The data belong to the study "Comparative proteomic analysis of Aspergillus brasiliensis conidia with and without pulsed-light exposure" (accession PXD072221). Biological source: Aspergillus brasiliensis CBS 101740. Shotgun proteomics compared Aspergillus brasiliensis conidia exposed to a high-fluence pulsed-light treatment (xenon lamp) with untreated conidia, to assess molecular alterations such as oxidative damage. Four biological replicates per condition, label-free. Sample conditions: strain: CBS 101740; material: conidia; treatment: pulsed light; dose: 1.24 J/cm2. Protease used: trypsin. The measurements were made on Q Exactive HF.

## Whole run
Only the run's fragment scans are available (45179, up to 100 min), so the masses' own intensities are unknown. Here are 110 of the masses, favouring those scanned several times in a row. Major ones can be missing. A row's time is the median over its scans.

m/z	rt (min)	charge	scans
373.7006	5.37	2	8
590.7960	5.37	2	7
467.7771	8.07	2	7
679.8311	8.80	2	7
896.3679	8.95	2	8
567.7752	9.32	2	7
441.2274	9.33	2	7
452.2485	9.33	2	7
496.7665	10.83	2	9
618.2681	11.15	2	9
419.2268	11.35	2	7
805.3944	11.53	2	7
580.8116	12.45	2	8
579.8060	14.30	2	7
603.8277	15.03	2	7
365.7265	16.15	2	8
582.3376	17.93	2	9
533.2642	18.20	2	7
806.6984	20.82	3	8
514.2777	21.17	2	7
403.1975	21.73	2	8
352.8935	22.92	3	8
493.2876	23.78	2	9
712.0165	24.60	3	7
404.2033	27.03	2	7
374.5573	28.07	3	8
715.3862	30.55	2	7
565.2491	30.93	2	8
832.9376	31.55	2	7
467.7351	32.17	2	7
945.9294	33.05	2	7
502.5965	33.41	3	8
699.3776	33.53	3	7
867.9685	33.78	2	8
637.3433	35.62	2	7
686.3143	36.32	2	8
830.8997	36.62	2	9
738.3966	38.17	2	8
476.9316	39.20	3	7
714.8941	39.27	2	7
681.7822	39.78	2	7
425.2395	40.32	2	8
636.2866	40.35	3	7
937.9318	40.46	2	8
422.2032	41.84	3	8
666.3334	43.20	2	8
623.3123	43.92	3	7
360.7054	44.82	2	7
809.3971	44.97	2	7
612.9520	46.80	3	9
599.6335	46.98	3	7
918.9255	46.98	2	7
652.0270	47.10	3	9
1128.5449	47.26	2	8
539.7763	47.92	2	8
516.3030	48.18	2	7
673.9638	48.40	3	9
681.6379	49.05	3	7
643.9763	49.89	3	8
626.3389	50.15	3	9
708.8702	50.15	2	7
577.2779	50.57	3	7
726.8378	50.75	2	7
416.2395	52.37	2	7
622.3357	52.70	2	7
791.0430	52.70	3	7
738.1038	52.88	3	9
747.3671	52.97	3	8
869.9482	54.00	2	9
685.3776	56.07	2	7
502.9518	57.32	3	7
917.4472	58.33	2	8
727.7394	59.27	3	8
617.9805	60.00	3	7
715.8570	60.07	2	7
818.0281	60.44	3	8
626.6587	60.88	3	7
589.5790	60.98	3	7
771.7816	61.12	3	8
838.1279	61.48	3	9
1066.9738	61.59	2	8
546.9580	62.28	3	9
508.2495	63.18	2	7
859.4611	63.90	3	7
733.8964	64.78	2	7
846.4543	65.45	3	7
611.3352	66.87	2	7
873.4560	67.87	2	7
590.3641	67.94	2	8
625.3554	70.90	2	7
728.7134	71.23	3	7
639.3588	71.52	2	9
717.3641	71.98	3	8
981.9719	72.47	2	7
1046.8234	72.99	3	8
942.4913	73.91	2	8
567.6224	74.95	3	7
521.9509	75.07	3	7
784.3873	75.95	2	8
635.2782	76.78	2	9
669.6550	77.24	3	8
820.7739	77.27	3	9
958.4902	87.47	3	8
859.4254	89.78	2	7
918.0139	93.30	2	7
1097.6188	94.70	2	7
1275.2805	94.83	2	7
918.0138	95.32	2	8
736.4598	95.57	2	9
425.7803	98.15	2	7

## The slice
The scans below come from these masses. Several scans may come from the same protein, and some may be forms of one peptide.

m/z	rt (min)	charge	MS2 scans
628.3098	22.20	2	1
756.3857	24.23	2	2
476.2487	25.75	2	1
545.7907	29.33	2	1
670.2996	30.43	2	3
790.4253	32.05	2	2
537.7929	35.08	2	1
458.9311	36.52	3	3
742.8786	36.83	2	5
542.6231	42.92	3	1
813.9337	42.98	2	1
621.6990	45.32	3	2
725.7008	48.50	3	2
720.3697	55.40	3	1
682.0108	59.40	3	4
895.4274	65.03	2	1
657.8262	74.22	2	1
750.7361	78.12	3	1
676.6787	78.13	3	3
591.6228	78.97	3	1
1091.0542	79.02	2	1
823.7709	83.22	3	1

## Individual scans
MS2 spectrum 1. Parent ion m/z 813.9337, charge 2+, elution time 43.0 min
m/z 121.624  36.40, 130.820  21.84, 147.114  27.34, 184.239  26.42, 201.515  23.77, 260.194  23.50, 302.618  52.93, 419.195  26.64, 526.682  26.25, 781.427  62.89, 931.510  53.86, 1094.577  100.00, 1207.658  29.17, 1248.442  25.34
Assignment: ISAM(ox)IYEETRGVLK isolated at M+1 (confidence 90%)
Fragment matches: 147.114 -> y1 | 260.194 -> y2 | 931.510 -> y8 | 1094.577 -> y9 | 1207.658 -> y10 | 419.195 -> b4 | 781.427 -> parent-CH4SO++

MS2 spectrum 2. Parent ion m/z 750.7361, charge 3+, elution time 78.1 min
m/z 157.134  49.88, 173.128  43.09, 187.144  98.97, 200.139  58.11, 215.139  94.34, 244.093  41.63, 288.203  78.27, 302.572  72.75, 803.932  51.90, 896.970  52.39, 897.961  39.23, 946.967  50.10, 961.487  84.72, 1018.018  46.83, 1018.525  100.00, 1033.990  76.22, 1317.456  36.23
Assignment: TLIEADLLFNLPAREQYSR isolated at M+1 (confidence 60%)
Fragment matches: 803.932 -> y13++ | 896.970 -> y15++ | 961.487 -> y16++ | 1018.018 -> y17++ | 215.139 -> b2 | 187.144 -> a2 | 1018.525 -> y17++ isotope

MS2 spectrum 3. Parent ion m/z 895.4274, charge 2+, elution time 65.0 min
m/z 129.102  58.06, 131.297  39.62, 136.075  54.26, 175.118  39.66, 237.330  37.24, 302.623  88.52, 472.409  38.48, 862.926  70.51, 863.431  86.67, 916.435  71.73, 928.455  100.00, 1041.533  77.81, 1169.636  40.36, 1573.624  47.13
Assignment: LEDM(ox)DKLYELFSNR isolated at M+1 (confidence 90%)
Fragment matches: 175.118 -> y1 | 928.455 -> y7 | 1041.533 -> y8 | 1169.636 -> y9 | 862.926 -> parent-CH4SO++ | 136.075 -> imm. Y | 863.431 -> parent-CH4SO++ isotope

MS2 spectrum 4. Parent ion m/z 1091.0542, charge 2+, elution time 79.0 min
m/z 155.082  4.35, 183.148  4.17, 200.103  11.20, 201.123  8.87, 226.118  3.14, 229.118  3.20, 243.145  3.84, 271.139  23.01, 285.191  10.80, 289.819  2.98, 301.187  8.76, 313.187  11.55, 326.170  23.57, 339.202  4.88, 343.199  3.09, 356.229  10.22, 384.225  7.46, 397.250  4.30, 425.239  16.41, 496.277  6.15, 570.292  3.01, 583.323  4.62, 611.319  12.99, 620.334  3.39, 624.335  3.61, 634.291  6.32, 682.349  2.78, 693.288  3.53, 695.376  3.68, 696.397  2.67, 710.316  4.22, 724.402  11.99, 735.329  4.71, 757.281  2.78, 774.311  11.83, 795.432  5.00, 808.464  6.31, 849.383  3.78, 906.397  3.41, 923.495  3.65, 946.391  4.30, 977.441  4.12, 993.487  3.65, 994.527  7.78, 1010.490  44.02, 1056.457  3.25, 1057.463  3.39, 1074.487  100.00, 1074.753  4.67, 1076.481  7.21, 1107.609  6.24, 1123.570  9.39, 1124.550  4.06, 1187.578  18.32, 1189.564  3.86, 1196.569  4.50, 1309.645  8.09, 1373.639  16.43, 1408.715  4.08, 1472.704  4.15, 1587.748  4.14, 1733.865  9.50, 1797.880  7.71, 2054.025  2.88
Assignment: AGAIAPLDVWIPAGNTGM(ox)EPGK (confidence 99%)
Fragment matches: 301.187 -> y3 | 634.291 -> y6 | 735.329 -> y7 | 849.383 -> y8 | 906.397 -> y9 | 977.441 -> y10 | 1074.487 -> y11 | 1187.578 -> y12 | 1373.639 -> y13 | 1472.704 -> y14 | 1587.748 -> y15 | 1797.880 -> y17 | 200.103 -> b3 | 313.187 -> b4 | 384.225 -> b5 | 808.464 -> b9 | 994.527 -> b10 | 1107.609 -> b11 | 1010.490 -> y11-CH4SO | 1057.463 -> y11-NH3 | 1123.570 -> y12-CH4SO | 1309.645 -> y13-CH4SO | 1408.715 -> y14-CH4SO | 1733.865 -> b18-H2O | 285.191 -> a4 | 356.229 -> a5 | 155.082 -> int PG | 201.123 -> int LD-CO | 226.118 -> int PAG | 229.118 -> int LD | 326.170 -> int PLD | 339.202 -> int IPAG | 425.239 -> int PLDV | 611.319 -> int PLDVW | 724.402 -> int PLDVWI

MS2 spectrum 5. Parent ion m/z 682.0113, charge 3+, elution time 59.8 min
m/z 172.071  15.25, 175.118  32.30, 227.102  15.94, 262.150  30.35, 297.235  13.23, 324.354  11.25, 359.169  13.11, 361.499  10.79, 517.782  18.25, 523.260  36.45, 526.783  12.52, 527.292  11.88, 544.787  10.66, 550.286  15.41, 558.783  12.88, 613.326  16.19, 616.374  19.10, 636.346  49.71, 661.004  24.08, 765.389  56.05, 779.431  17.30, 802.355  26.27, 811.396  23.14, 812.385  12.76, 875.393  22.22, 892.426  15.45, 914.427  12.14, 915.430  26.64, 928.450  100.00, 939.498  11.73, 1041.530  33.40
Assignment: VRLEDM(ox)DKLYELFSNR (confidence 99%)
Fragment matches: 175.118 -> y1 | 523.260 -> y4 | 636.346 -> y5 | 765.389 -> y6 | 928.450 -> y7 | 1041.530 -> y8 | 613.326 -> b5 | 875.393 -> b7 | 558.783 -> b9++ | 359.169 -> y3-NH3 | 811.396 -> b7-CH4SO

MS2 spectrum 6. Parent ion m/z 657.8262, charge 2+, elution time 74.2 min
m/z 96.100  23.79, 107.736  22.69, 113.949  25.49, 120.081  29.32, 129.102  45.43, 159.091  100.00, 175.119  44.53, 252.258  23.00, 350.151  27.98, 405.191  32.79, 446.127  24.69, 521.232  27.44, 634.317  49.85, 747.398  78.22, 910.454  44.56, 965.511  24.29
Assignment: FAWYILSSGDR (confidence 99%)
Fragment matches: 175.119 -> y1 | 521.232 -> y5 | 634.317 -> y6 | 747.398 -> y7 | 910.454 -> y8 | 405.191 -> b3 | 350.151 -> int WY | 120.081 -> imm. F | 159.091 -> imm. W

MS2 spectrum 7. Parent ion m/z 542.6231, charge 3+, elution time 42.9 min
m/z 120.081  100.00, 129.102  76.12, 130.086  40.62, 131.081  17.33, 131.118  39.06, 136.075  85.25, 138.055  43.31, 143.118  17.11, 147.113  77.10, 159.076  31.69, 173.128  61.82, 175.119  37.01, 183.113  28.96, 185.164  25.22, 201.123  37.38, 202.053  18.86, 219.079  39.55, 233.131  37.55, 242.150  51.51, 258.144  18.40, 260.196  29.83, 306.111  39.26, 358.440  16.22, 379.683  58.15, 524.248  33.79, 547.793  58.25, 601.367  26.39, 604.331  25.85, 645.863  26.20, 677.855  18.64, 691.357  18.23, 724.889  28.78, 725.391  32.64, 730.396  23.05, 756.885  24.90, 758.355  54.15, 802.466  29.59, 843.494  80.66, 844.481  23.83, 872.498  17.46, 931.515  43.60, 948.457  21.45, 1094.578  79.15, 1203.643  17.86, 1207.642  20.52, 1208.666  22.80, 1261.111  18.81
Assignment: ISAM(ox)IYEETRGVLK (confidence 99%)
Fragment matches: 147.113 -> y1 | 260.196 -> y2 | 802.466 -> y7 | 931.515 -> y8 | 1094.578 -> y9 | 547.793 -> y9++ | 604.331 -> y10++ | 677.855 -> y11++ | 756.885 -> y13++ | 201.123 -> b2 | 129.102 -> y1-H2O | 130.086 -> y1-NH3 | 724.889 -> y13-CH4SO++ | 183.113 -> b2-H2O | 173.128 -> a2 | 306.111 -> int SAM(ox) | 136.075 -> imm. Y | 725.391 -> y13-CH4SO++ isotope

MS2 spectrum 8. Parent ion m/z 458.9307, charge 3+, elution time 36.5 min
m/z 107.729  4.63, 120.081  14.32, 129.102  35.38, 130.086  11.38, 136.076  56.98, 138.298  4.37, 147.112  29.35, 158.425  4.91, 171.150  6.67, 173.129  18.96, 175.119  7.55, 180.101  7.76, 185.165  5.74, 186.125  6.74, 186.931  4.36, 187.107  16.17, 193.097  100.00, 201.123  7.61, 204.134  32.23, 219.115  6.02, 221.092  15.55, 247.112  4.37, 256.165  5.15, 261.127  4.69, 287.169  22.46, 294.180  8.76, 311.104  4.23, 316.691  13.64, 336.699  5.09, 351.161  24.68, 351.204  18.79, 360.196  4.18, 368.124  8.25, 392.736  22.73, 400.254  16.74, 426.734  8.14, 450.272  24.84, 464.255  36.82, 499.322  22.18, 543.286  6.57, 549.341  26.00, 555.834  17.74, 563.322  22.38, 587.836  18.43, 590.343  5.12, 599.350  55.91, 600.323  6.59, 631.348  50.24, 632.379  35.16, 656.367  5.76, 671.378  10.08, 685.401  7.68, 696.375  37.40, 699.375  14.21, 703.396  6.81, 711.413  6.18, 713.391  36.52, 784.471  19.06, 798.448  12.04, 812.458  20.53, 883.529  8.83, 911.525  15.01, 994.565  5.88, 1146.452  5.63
Assignment: LSLRGEGVVLM(ox)GK (confidence 99%)
Fragment matches: 147.112 -> y1 | 204.134 -> y2 | 464.255 -> y4 | 563.322 -> y5 | 587.836 -> y11++ | 631.348 -> y12++ | 201.123 -> b2 | 656.367 -> b6 | 713.391 -> b7 | 812.458 -> b8 | 911.525 -> b9 | 129.102 -> y1-H2O | 130.086 -> y1-NH3 | 186.125 -> y2-H2O | 187.107 -> y2-NH3 | 287.169 -> y3-CH4SO | 400.254 -> y4-CH4SO | 499.322 -> y5-CH4SO | 555.834 -> y11-CH4SO++ | 599.350 -> y12-CH4SO++ | 696.375 -> b7-NH3 | 173.129 -> a2 | 685.401 -> a7 | 883.529 -> a9 | 256.165 -> int GVV | 360.196 -> int VLM(ox)

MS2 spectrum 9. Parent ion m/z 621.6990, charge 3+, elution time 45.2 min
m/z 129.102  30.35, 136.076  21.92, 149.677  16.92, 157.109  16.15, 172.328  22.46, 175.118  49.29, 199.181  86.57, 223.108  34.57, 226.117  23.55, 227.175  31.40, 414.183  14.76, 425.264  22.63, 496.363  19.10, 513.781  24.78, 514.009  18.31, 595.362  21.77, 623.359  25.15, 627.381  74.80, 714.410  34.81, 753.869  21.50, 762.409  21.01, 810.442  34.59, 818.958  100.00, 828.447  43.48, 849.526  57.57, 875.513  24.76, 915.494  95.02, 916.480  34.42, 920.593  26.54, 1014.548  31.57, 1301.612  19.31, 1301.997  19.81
Assignment: LLLRPQQVSNSPEIIR (confidence 99%)
Fragment matches: 175.118 -> y1 | 627.381 -> y5 | 714.410 -> y6 | 828.447 -> y7 | 915.494 -> y8 | 1014.548 -> y9 | 762.409 -> y13++ | 818.958 -> y14++ | 875.513 -> y15++ | 227.175 -> b2 | 496.363 -> b4 | 849.526 -> b7 | 425.264 -> b7++ | 157.109 -> y1-H2O | 810.442 -> y7-H2O | 199.181 -> a2 | 226.117 -> int PQ

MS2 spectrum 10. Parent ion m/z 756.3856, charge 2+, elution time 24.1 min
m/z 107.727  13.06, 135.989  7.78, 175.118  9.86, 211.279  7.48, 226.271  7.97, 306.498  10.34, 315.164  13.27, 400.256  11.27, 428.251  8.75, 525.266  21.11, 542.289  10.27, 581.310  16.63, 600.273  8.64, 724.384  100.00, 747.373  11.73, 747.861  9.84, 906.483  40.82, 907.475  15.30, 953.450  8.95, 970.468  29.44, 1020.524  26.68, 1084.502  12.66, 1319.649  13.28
Assignment: KGEINPLDM(ox)VSHR (confidence 90%)
Fragment matches: 175.118 -> y1 | 970.468 -> y8 | 1084.502 -> y9 | 315.164 -> b3 | 428.251 -> b4 | 542.289 -> b5 | 581.310 -> y5-CH4SO | 953.450 -> y8-NH3 | 525.266 -> b5-NH3 | 1319.649 -> b12-H2O | 724.384 -> parent-CH4SO++ | 747.373 -> parent-H2O++ | 747.861 -> parent-NH3++

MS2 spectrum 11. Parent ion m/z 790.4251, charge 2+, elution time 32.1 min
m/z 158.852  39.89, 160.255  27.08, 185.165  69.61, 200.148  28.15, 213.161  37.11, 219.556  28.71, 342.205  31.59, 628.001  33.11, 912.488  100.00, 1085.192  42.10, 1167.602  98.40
Assignment: VIEAPSAPVSQTPQR (confidence 90%)
Fragment matches: 912.488 -> y8 | 1167.602 -> y11 | 213.161 -> b2 | 342.205 -> b3 | 185.165 -> a2

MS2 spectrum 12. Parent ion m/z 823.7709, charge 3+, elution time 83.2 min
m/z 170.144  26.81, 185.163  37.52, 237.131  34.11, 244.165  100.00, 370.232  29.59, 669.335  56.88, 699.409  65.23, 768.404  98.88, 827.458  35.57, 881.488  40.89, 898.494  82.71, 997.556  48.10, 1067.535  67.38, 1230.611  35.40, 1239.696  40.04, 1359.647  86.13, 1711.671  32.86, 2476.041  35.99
Assignment: HVVFGEVLEGYEIVAQIENVPK (confidence 99%)
Fragment matches: 244.165 -> y2 | 699.409 -> y6 | 827.458 -> y7 | 898.494 -> y8 | 997.556 -> y9 | 1239.696 -> y11 | 237.131 -> b2 | 669.335 -> b6 | 768.404 -> b7 | 881.488 -> b8 | 1067.535 -> b10 | 1230.611 -> b11 | 1359.647 -> b12

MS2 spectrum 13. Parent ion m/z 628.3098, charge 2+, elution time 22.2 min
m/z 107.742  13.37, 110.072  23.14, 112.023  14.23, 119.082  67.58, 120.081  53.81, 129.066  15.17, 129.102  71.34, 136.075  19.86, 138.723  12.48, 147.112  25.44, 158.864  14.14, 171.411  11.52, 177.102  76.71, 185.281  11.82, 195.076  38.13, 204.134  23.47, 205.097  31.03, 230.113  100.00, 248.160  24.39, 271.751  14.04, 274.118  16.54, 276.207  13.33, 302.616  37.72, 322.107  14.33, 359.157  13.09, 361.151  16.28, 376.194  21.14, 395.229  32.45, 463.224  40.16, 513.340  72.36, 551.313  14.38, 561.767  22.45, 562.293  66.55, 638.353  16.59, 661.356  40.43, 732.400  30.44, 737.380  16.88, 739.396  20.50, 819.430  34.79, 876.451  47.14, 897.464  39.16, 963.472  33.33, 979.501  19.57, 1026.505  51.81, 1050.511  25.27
Assignment: TQESATSGVFTK (confidence 95%)
Fragment matches: 147.112 -> y1 | 248.160 -> y2 | 395.229 -> y3 | 551.313 -> y5 | 638.353 -> y6 | 739.396 -> y7 | 897.464 -> y9 | 1026.505 -> y10 | 230.113 -> b2 | 359.157 -> b3 | 129.102 -> y1-H2O | 120.081 -> imm. F

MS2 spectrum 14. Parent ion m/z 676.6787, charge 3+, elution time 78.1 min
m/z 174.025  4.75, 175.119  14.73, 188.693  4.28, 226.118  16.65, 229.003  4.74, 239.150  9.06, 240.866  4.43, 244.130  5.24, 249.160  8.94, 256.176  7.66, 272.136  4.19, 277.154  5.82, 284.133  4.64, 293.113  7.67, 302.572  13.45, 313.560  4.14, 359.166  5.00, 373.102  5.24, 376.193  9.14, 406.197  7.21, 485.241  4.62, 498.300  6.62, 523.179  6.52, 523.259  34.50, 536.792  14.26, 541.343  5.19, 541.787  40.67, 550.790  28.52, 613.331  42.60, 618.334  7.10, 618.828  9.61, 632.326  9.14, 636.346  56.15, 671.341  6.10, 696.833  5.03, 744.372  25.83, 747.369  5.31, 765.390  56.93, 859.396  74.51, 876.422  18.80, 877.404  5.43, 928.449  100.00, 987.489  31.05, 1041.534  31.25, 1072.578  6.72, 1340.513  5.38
Compared with scan 5, this peptide measures about 16.00 Da lighter. The peaks in common include that scan's b5, y1, y4, y5, y6, y7 and y8. Moved by the same mass, divided by the ion's charge: scan 5's b7 to 859.396, b9++ to 550.790.
Assignment: VRLEDMDKLYELFSNR (confidence 99%)
Fragment matches: 175.119 -> y1 | 376.193 -> y3 | 523.259 -> y4 | 636.346 -> y5 | 765.390 -> y6 | 928.449 -> y7 | 1041.534 -> y8 | 256.176 -> b2 | 498.300 -> b4 | 613.331 -> b5 | 744.372 -> b6 | 859.396 -> b7 | 987.489 -> b8 | 550.790 -> b9++ | 632.326 -> b10++ | 272.136 -> y2-NH3 | 359.166 -> y3-NH3 | 618.334 -> y5-H2O | 747.369 -> y6-H2O | 239.150 -> b2-NH3 | 485.241 -> b8-H2O++ | 541.787 -> b9-H2O++ | 244.130 -> int DK | 249.160 -> int LY-CO | 277.154 -> int LY | 293.113 -> int YE | 406.197 -> int LYE

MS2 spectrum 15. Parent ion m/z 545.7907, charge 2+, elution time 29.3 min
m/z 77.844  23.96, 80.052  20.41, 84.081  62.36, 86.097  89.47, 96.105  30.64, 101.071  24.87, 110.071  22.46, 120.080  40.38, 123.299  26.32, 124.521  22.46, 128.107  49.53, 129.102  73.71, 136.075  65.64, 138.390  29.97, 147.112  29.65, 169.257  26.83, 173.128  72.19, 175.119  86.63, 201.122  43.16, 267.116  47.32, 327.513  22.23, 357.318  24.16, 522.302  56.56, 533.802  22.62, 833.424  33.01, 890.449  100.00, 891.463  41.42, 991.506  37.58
Assignment: unassigned

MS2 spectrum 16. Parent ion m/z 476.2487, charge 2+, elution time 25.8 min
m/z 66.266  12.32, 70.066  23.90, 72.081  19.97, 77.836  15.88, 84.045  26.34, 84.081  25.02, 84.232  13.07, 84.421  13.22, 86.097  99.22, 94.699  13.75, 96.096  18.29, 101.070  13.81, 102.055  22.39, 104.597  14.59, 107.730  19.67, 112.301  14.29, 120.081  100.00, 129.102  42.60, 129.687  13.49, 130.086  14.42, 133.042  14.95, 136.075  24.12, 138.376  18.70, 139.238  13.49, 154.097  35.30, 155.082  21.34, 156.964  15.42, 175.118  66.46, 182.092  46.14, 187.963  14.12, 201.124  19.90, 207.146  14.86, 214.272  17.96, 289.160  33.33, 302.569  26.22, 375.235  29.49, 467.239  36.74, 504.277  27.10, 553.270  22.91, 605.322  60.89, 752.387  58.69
Assignment: QAFTESIR (confidence 99%)
Fragment matches: 175.118 -> y1 | 375.235 -> y3 | 504.277 -> y4 | 605.322 -> y5 | 752.387 -> y6 | 182.092 -> b2-H2O | 101.070 -> a1 | 467.239 -> parent-H2O++ | 201.124 -> int SI | 84.045 -> imm. E-H2O | 86.097 -> imm. L/I | 102.055 -> imm. E | 120.081 -> imm. F

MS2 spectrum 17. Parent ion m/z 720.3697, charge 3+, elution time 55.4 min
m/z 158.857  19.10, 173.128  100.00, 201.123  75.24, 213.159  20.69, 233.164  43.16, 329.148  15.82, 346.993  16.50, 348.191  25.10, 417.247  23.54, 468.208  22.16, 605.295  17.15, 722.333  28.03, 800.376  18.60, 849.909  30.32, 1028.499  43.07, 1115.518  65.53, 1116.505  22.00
Assignment: TVFIVGVDNVSSQQMHEIR (confidence 90%)
Fragment matches: 417.247 -> y3 | 1028.499 -> y8 | 1115.518 -> y9 | 722.333 -> y12++ | 800.376 -> y14++ | 849.909 -> y15++ | 201.123 -> b2 | 348.191 -> b3 | 173.128 -> a2 | 213.159 -> int IV

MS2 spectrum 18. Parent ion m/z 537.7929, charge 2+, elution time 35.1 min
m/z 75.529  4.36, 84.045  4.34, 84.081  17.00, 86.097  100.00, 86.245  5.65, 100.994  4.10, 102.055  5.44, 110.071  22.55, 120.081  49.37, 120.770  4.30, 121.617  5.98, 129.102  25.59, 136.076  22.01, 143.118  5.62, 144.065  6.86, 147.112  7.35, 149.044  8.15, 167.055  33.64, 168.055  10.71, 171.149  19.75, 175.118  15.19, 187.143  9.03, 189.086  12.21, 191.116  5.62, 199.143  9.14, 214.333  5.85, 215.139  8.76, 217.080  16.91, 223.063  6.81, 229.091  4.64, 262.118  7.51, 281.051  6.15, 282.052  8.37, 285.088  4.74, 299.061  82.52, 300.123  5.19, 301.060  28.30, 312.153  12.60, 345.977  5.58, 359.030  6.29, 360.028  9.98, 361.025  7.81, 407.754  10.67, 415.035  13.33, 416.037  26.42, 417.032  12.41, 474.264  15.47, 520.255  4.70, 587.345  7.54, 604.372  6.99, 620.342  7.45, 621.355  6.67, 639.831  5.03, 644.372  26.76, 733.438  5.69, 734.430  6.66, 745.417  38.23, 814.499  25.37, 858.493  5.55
Assignment: DTITGLGGNVK (confidence 99%)
Fragment matches: 147.112 -> y1 | 474.264 -> y5 | 587.345 -> y6 | 644.372 -> y7 | 745.417 -> y8 | 858.493 -> y9 | 217.080 -> b2 | 129.102 -> y1-H2O | 312.153 -> b3-H2O | 189.086 -> a2 | 229.091 -> int GGN | 84.081 -> imm. K-NH3 | 86.097 -> imm. L/I

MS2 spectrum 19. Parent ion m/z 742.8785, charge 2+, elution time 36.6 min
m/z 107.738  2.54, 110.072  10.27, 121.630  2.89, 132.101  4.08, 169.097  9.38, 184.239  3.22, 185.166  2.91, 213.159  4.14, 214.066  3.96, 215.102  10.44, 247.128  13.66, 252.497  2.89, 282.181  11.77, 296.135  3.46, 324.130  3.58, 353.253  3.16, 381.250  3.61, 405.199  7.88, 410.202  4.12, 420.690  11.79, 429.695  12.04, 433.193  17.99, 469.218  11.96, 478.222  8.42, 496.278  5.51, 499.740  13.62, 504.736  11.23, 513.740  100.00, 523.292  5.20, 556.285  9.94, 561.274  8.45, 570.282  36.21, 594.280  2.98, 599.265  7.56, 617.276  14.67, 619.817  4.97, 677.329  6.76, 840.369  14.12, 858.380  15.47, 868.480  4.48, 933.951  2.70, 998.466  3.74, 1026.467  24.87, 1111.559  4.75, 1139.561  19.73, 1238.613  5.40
Assignment: HSAHPSPGSPALVDL (confidence 99%)
Fragment matches: 132.101 -> y1 | 247.128 -> y2 | 868.480 -> y9 | 296.135 -> b3 | 433.193 -> b4 | 617.276 -> b6 | 858.380 -> b9 | 429.695 -> b9++ | 478.222 -> b10++ | 1026.467 -> b11 | 513.740 -> b11++ | 1139.561 -> b12 | 570.282 -> b12++ | 1238.613 -> b13 | 619.817 -> b13++ | 677.329 -> b14++ | 599.265 -> b6-H2O | 840.369 -> b9-H2O | 420.690 -> b9-H2O++ | 469.218 -> b10-H2O++ | 504.736 -> b11-H2O++ | 561.274 -> b12-H2O++ | 405.199 -> a4 | 1111.559 -> a12 | 169.097 -> int PA | 185.166 -> int LV-CO | 213.159 -> int LV | 215.102 -> int VD | 282.181 -> int PAL | 381.250 -> int PALV | 410.202 -> int PGSPA | 496.278 -> int PALVD | 110.072 -> imm. H

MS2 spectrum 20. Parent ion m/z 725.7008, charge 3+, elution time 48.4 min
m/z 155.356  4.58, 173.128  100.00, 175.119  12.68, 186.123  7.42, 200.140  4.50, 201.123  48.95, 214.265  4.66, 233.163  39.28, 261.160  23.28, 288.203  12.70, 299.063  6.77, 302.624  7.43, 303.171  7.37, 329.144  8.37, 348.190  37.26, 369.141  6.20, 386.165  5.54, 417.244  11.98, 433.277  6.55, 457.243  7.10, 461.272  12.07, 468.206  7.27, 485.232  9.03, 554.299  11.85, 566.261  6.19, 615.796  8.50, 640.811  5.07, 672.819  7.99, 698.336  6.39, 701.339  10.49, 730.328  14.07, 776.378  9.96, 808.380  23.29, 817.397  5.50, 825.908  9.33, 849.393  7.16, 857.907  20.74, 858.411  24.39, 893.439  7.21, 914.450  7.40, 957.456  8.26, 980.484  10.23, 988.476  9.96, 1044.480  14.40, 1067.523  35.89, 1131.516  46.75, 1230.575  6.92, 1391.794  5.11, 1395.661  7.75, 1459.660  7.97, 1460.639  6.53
Against scan 17, the neutral mass is about 15.99 Da heavier. Shared peaks include that scan's b2, b3 and y3. Moved by the same mass, divided by the ion's charge: that scan's y8 to 1044.480, y9 to 1131.516, y12++ to 730.328, y14++ to 808.380, y15++ to 857.907.
Assignment: TVFIVGVDNVSSQQM(ox)HEIR (confidence 99%)
Fragment matches: 175.119 -> y1 | 288.203 -> y2 | 417.244 -> y3 | 554.299 -> y4 | 701.339 -> y5 | 957.456 -> y7 | 1044.480 -> y8 | 1131.516 -> y9 | 566.261 -> y9++ | 1230.575 -> y10 | 615.796 -> y10++ | 672.819 -> y11++ | 1459.660 -> y12 | 730.328 -> y12++ | 808.380 -> y14++ | 857.907 -> y15++ | 914.450 -> y16++ | 201.123 -> b2 | 348.190 -> b3 | 461.272 -> b4 | 980.484 -> y8-CH4SO | 1067.523 -> y9-CH4SO | 1395.661 -> y12-CH4SO | 698.336 -> y12-CH4SO++ | 776.378 -> y14-CH4SO++ | 825.908 -> y15-CH4SO++ | 849.393 -> y15-NH3++ | 173.128 -> a2 | 433.277 -> a4 | 233.163 -> int FI-CO | 261.160 -> int FI | 329.144 -> int VDN | 386.165 -> int GVDN | 858.411 -> y15++ isotope

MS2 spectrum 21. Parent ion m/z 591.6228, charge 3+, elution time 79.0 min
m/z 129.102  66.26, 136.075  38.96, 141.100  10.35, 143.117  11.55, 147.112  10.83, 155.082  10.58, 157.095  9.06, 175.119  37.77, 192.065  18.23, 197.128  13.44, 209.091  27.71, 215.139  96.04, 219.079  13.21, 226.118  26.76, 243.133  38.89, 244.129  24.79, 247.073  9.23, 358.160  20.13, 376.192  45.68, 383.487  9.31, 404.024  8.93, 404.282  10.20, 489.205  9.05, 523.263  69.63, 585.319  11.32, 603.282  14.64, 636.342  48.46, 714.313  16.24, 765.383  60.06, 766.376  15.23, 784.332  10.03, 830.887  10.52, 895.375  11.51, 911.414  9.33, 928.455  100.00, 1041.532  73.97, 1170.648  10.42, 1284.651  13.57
Relative to scan 14, the neutral mass is about 255.17 Da lighter. Shared peaks include scan 14's y1, y3, y4, y5, y6, y7 and y8. Moved by the same mass: that scan's b4 to 243.133 (b2 here), b5 to 358.160 (b3 here), b6 to 489.205 (b4 here).
Assignment: LEDMDKLYELFSNR (confidence 99%)
Fragment matches: 175.119 -> y1 | 376.192 -> y3 | 523.263 -> y4 | 636.342 -> y5 | 765.383 -> y6 | 928.455 -> y7 | 1041.532 -> y8 | 585.319 -> y9++ | 1284.651 -> y10 | 243.133 -> b2 | 358.160 -> b3 | 489.205 -> b4 | 911.414 -> y7-NH3 | 714.313 -> b6-H2O | 215.139 -> a2 | 219.079 -> int DM-CO | 244.129 -> int DK | 247.073 -> int DM | 136.075 -> imm. Y

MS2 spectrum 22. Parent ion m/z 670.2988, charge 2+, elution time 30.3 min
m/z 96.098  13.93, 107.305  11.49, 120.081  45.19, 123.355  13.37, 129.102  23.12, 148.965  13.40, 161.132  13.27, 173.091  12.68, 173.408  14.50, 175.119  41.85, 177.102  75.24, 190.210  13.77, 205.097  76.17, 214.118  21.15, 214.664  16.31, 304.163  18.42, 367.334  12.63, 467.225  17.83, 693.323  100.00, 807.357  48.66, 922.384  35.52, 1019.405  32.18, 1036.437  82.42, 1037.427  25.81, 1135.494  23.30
Assignment: GFVNDNPEYER (confidence 99%)
Fragment matches: 175.119 -> y1 | 467.225 -> y3 | 693.323 -> y5 | 807.357 -> y6 | 922.384 -> y7 | 1135.494 -> y9 | 205.097 -> b2 | 304.163 -> b3 | 1036.437 -> b9 | 1019.405 -> b9-NH3 | 177.102 -> a2 | 214.118 -> int VN | 120.081 -> imm. F

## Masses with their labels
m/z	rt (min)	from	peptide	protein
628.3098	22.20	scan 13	TQESATSGVFTK	Non-structural maintenance of chromosomes element 4 (A0A1L9ULG7)
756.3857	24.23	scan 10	KGEINPLDM(ox)VSHR	Alcohol dehydrogenase-like N-terminal domain-containing protein (A0A1L9UCB3)
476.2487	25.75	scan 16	QAFTESIR	Non-structural maintenance of chromosomes element 4 (A0A1L9ULG7)
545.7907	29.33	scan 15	not assigned	-
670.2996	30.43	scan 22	GFVNDNPEYER	60S acidic ribosomal protein P0 (A0A1L9UU18)
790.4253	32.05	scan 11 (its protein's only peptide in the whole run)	VIEAPSAPVSQTPQR	Uncharacterized protein (A0A1L9UCE9) (rests on one peptide)
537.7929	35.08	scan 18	DTITGLGGNVK	Non-structural maintenance of chromosomes element 4 (A0A1L9ULG7)
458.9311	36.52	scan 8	LSLRGEGVVLM(ox)GK	60S acidic ribosomal protein P0 (A0A1L9UU18)
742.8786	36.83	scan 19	HSAHPSPGSPALVDL	Alcohol dehydrogenase-like N-terminal domain-containing protein (A0A1L9UCB3)
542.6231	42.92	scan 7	ISAM(ox)IYEETRGVLK	Histone H4 (A0A1L9UPB4)
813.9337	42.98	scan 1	ISAM(ox)IYEETRGVLK isolated at M+1	Histone H4 (A0A1L9UPB4)
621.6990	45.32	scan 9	LLLRPQQVSNSPEIIR	Acetyl-CoA hydrolase (A0A1L9UJ45)
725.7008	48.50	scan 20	TVFIVGVDNVSSQQM(ox)HEIR	60S acidic ribosomal protein P0 (A0A1L9UU18)
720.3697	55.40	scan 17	TVFIVGVDNVSSQQMHEIR	60S acidic ribosomal protein P0 (A0A1L9UU18)
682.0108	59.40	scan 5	VRLEDM(ox)DKLYELFSNR	Alcohol dehydrogenase-like N-terminal domain-containing protein (A0A1L9UCB3)
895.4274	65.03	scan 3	LEDM(ox)DKLYELFSNR isolated at M+1	Alcohol dehydrogenase-like N-terminal domain-containing protein (A0A1L9UCB3)
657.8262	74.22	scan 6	FAWYILSSGDR	Non-structural maintenance of chromosomes element 4 (A0A1L9ULG7)
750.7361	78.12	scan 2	TLIEADLLFNLPAREQYSR isolated at M+1 (uncertain)	Non-structural maintenance of chromosomes element 4 (A0A1L9ULG7), if the peptide is right
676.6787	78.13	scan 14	VRLEDMDKLYELFSNR	Alcohol dehydrogenase-like N-terminal domain-containing protein (A0A1L9UCB3)
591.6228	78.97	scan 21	LEDMDKLYELFSNR	Alcohol dehydrogenase-like N-terminal domain-containing protein (A0A1L9UCB3)
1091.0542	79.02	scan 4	AGAIAPLDVWIPAGNTGM(ox)EPGK	60S acidic ribosomal protein P0 (A0A1L9UU18)
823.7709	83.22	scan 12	HVVFGEVLEGYEIVAQIENVPK	Peptidyl-prolyl cis-trans isomerase (A0A1L9UI09)

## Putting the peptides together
- Scans 3, 5, 10, 14, 19 and 21: 4 peptides of Alcohol dehydrogenase-like N-terminal domain-containing protein (ASPBRDRAFT_45633, A0A1L9UCB3). These scans cover residues 392-420 and 433-447 of its 447 residues.
- Scans 4, 8, 17, 20 and 22: 4 peptides of 60S acidic ribosomal protein P0 (ASPBRDRAFT_120598, A0A1L9UU18). These scans cover residues 24-55, 65-75 and 111-132 of its 312 residues.
- Scans 6, 13, 16 and 18: 4 peptides of Non-structural maintenance of chromosomes element 4 (ASPBRDRAFT_74502, A0A1L9ULG7). These scans cover residues 464-474, 584-595 and 613-631 of its 671 residues. Scan 2 may belong here too.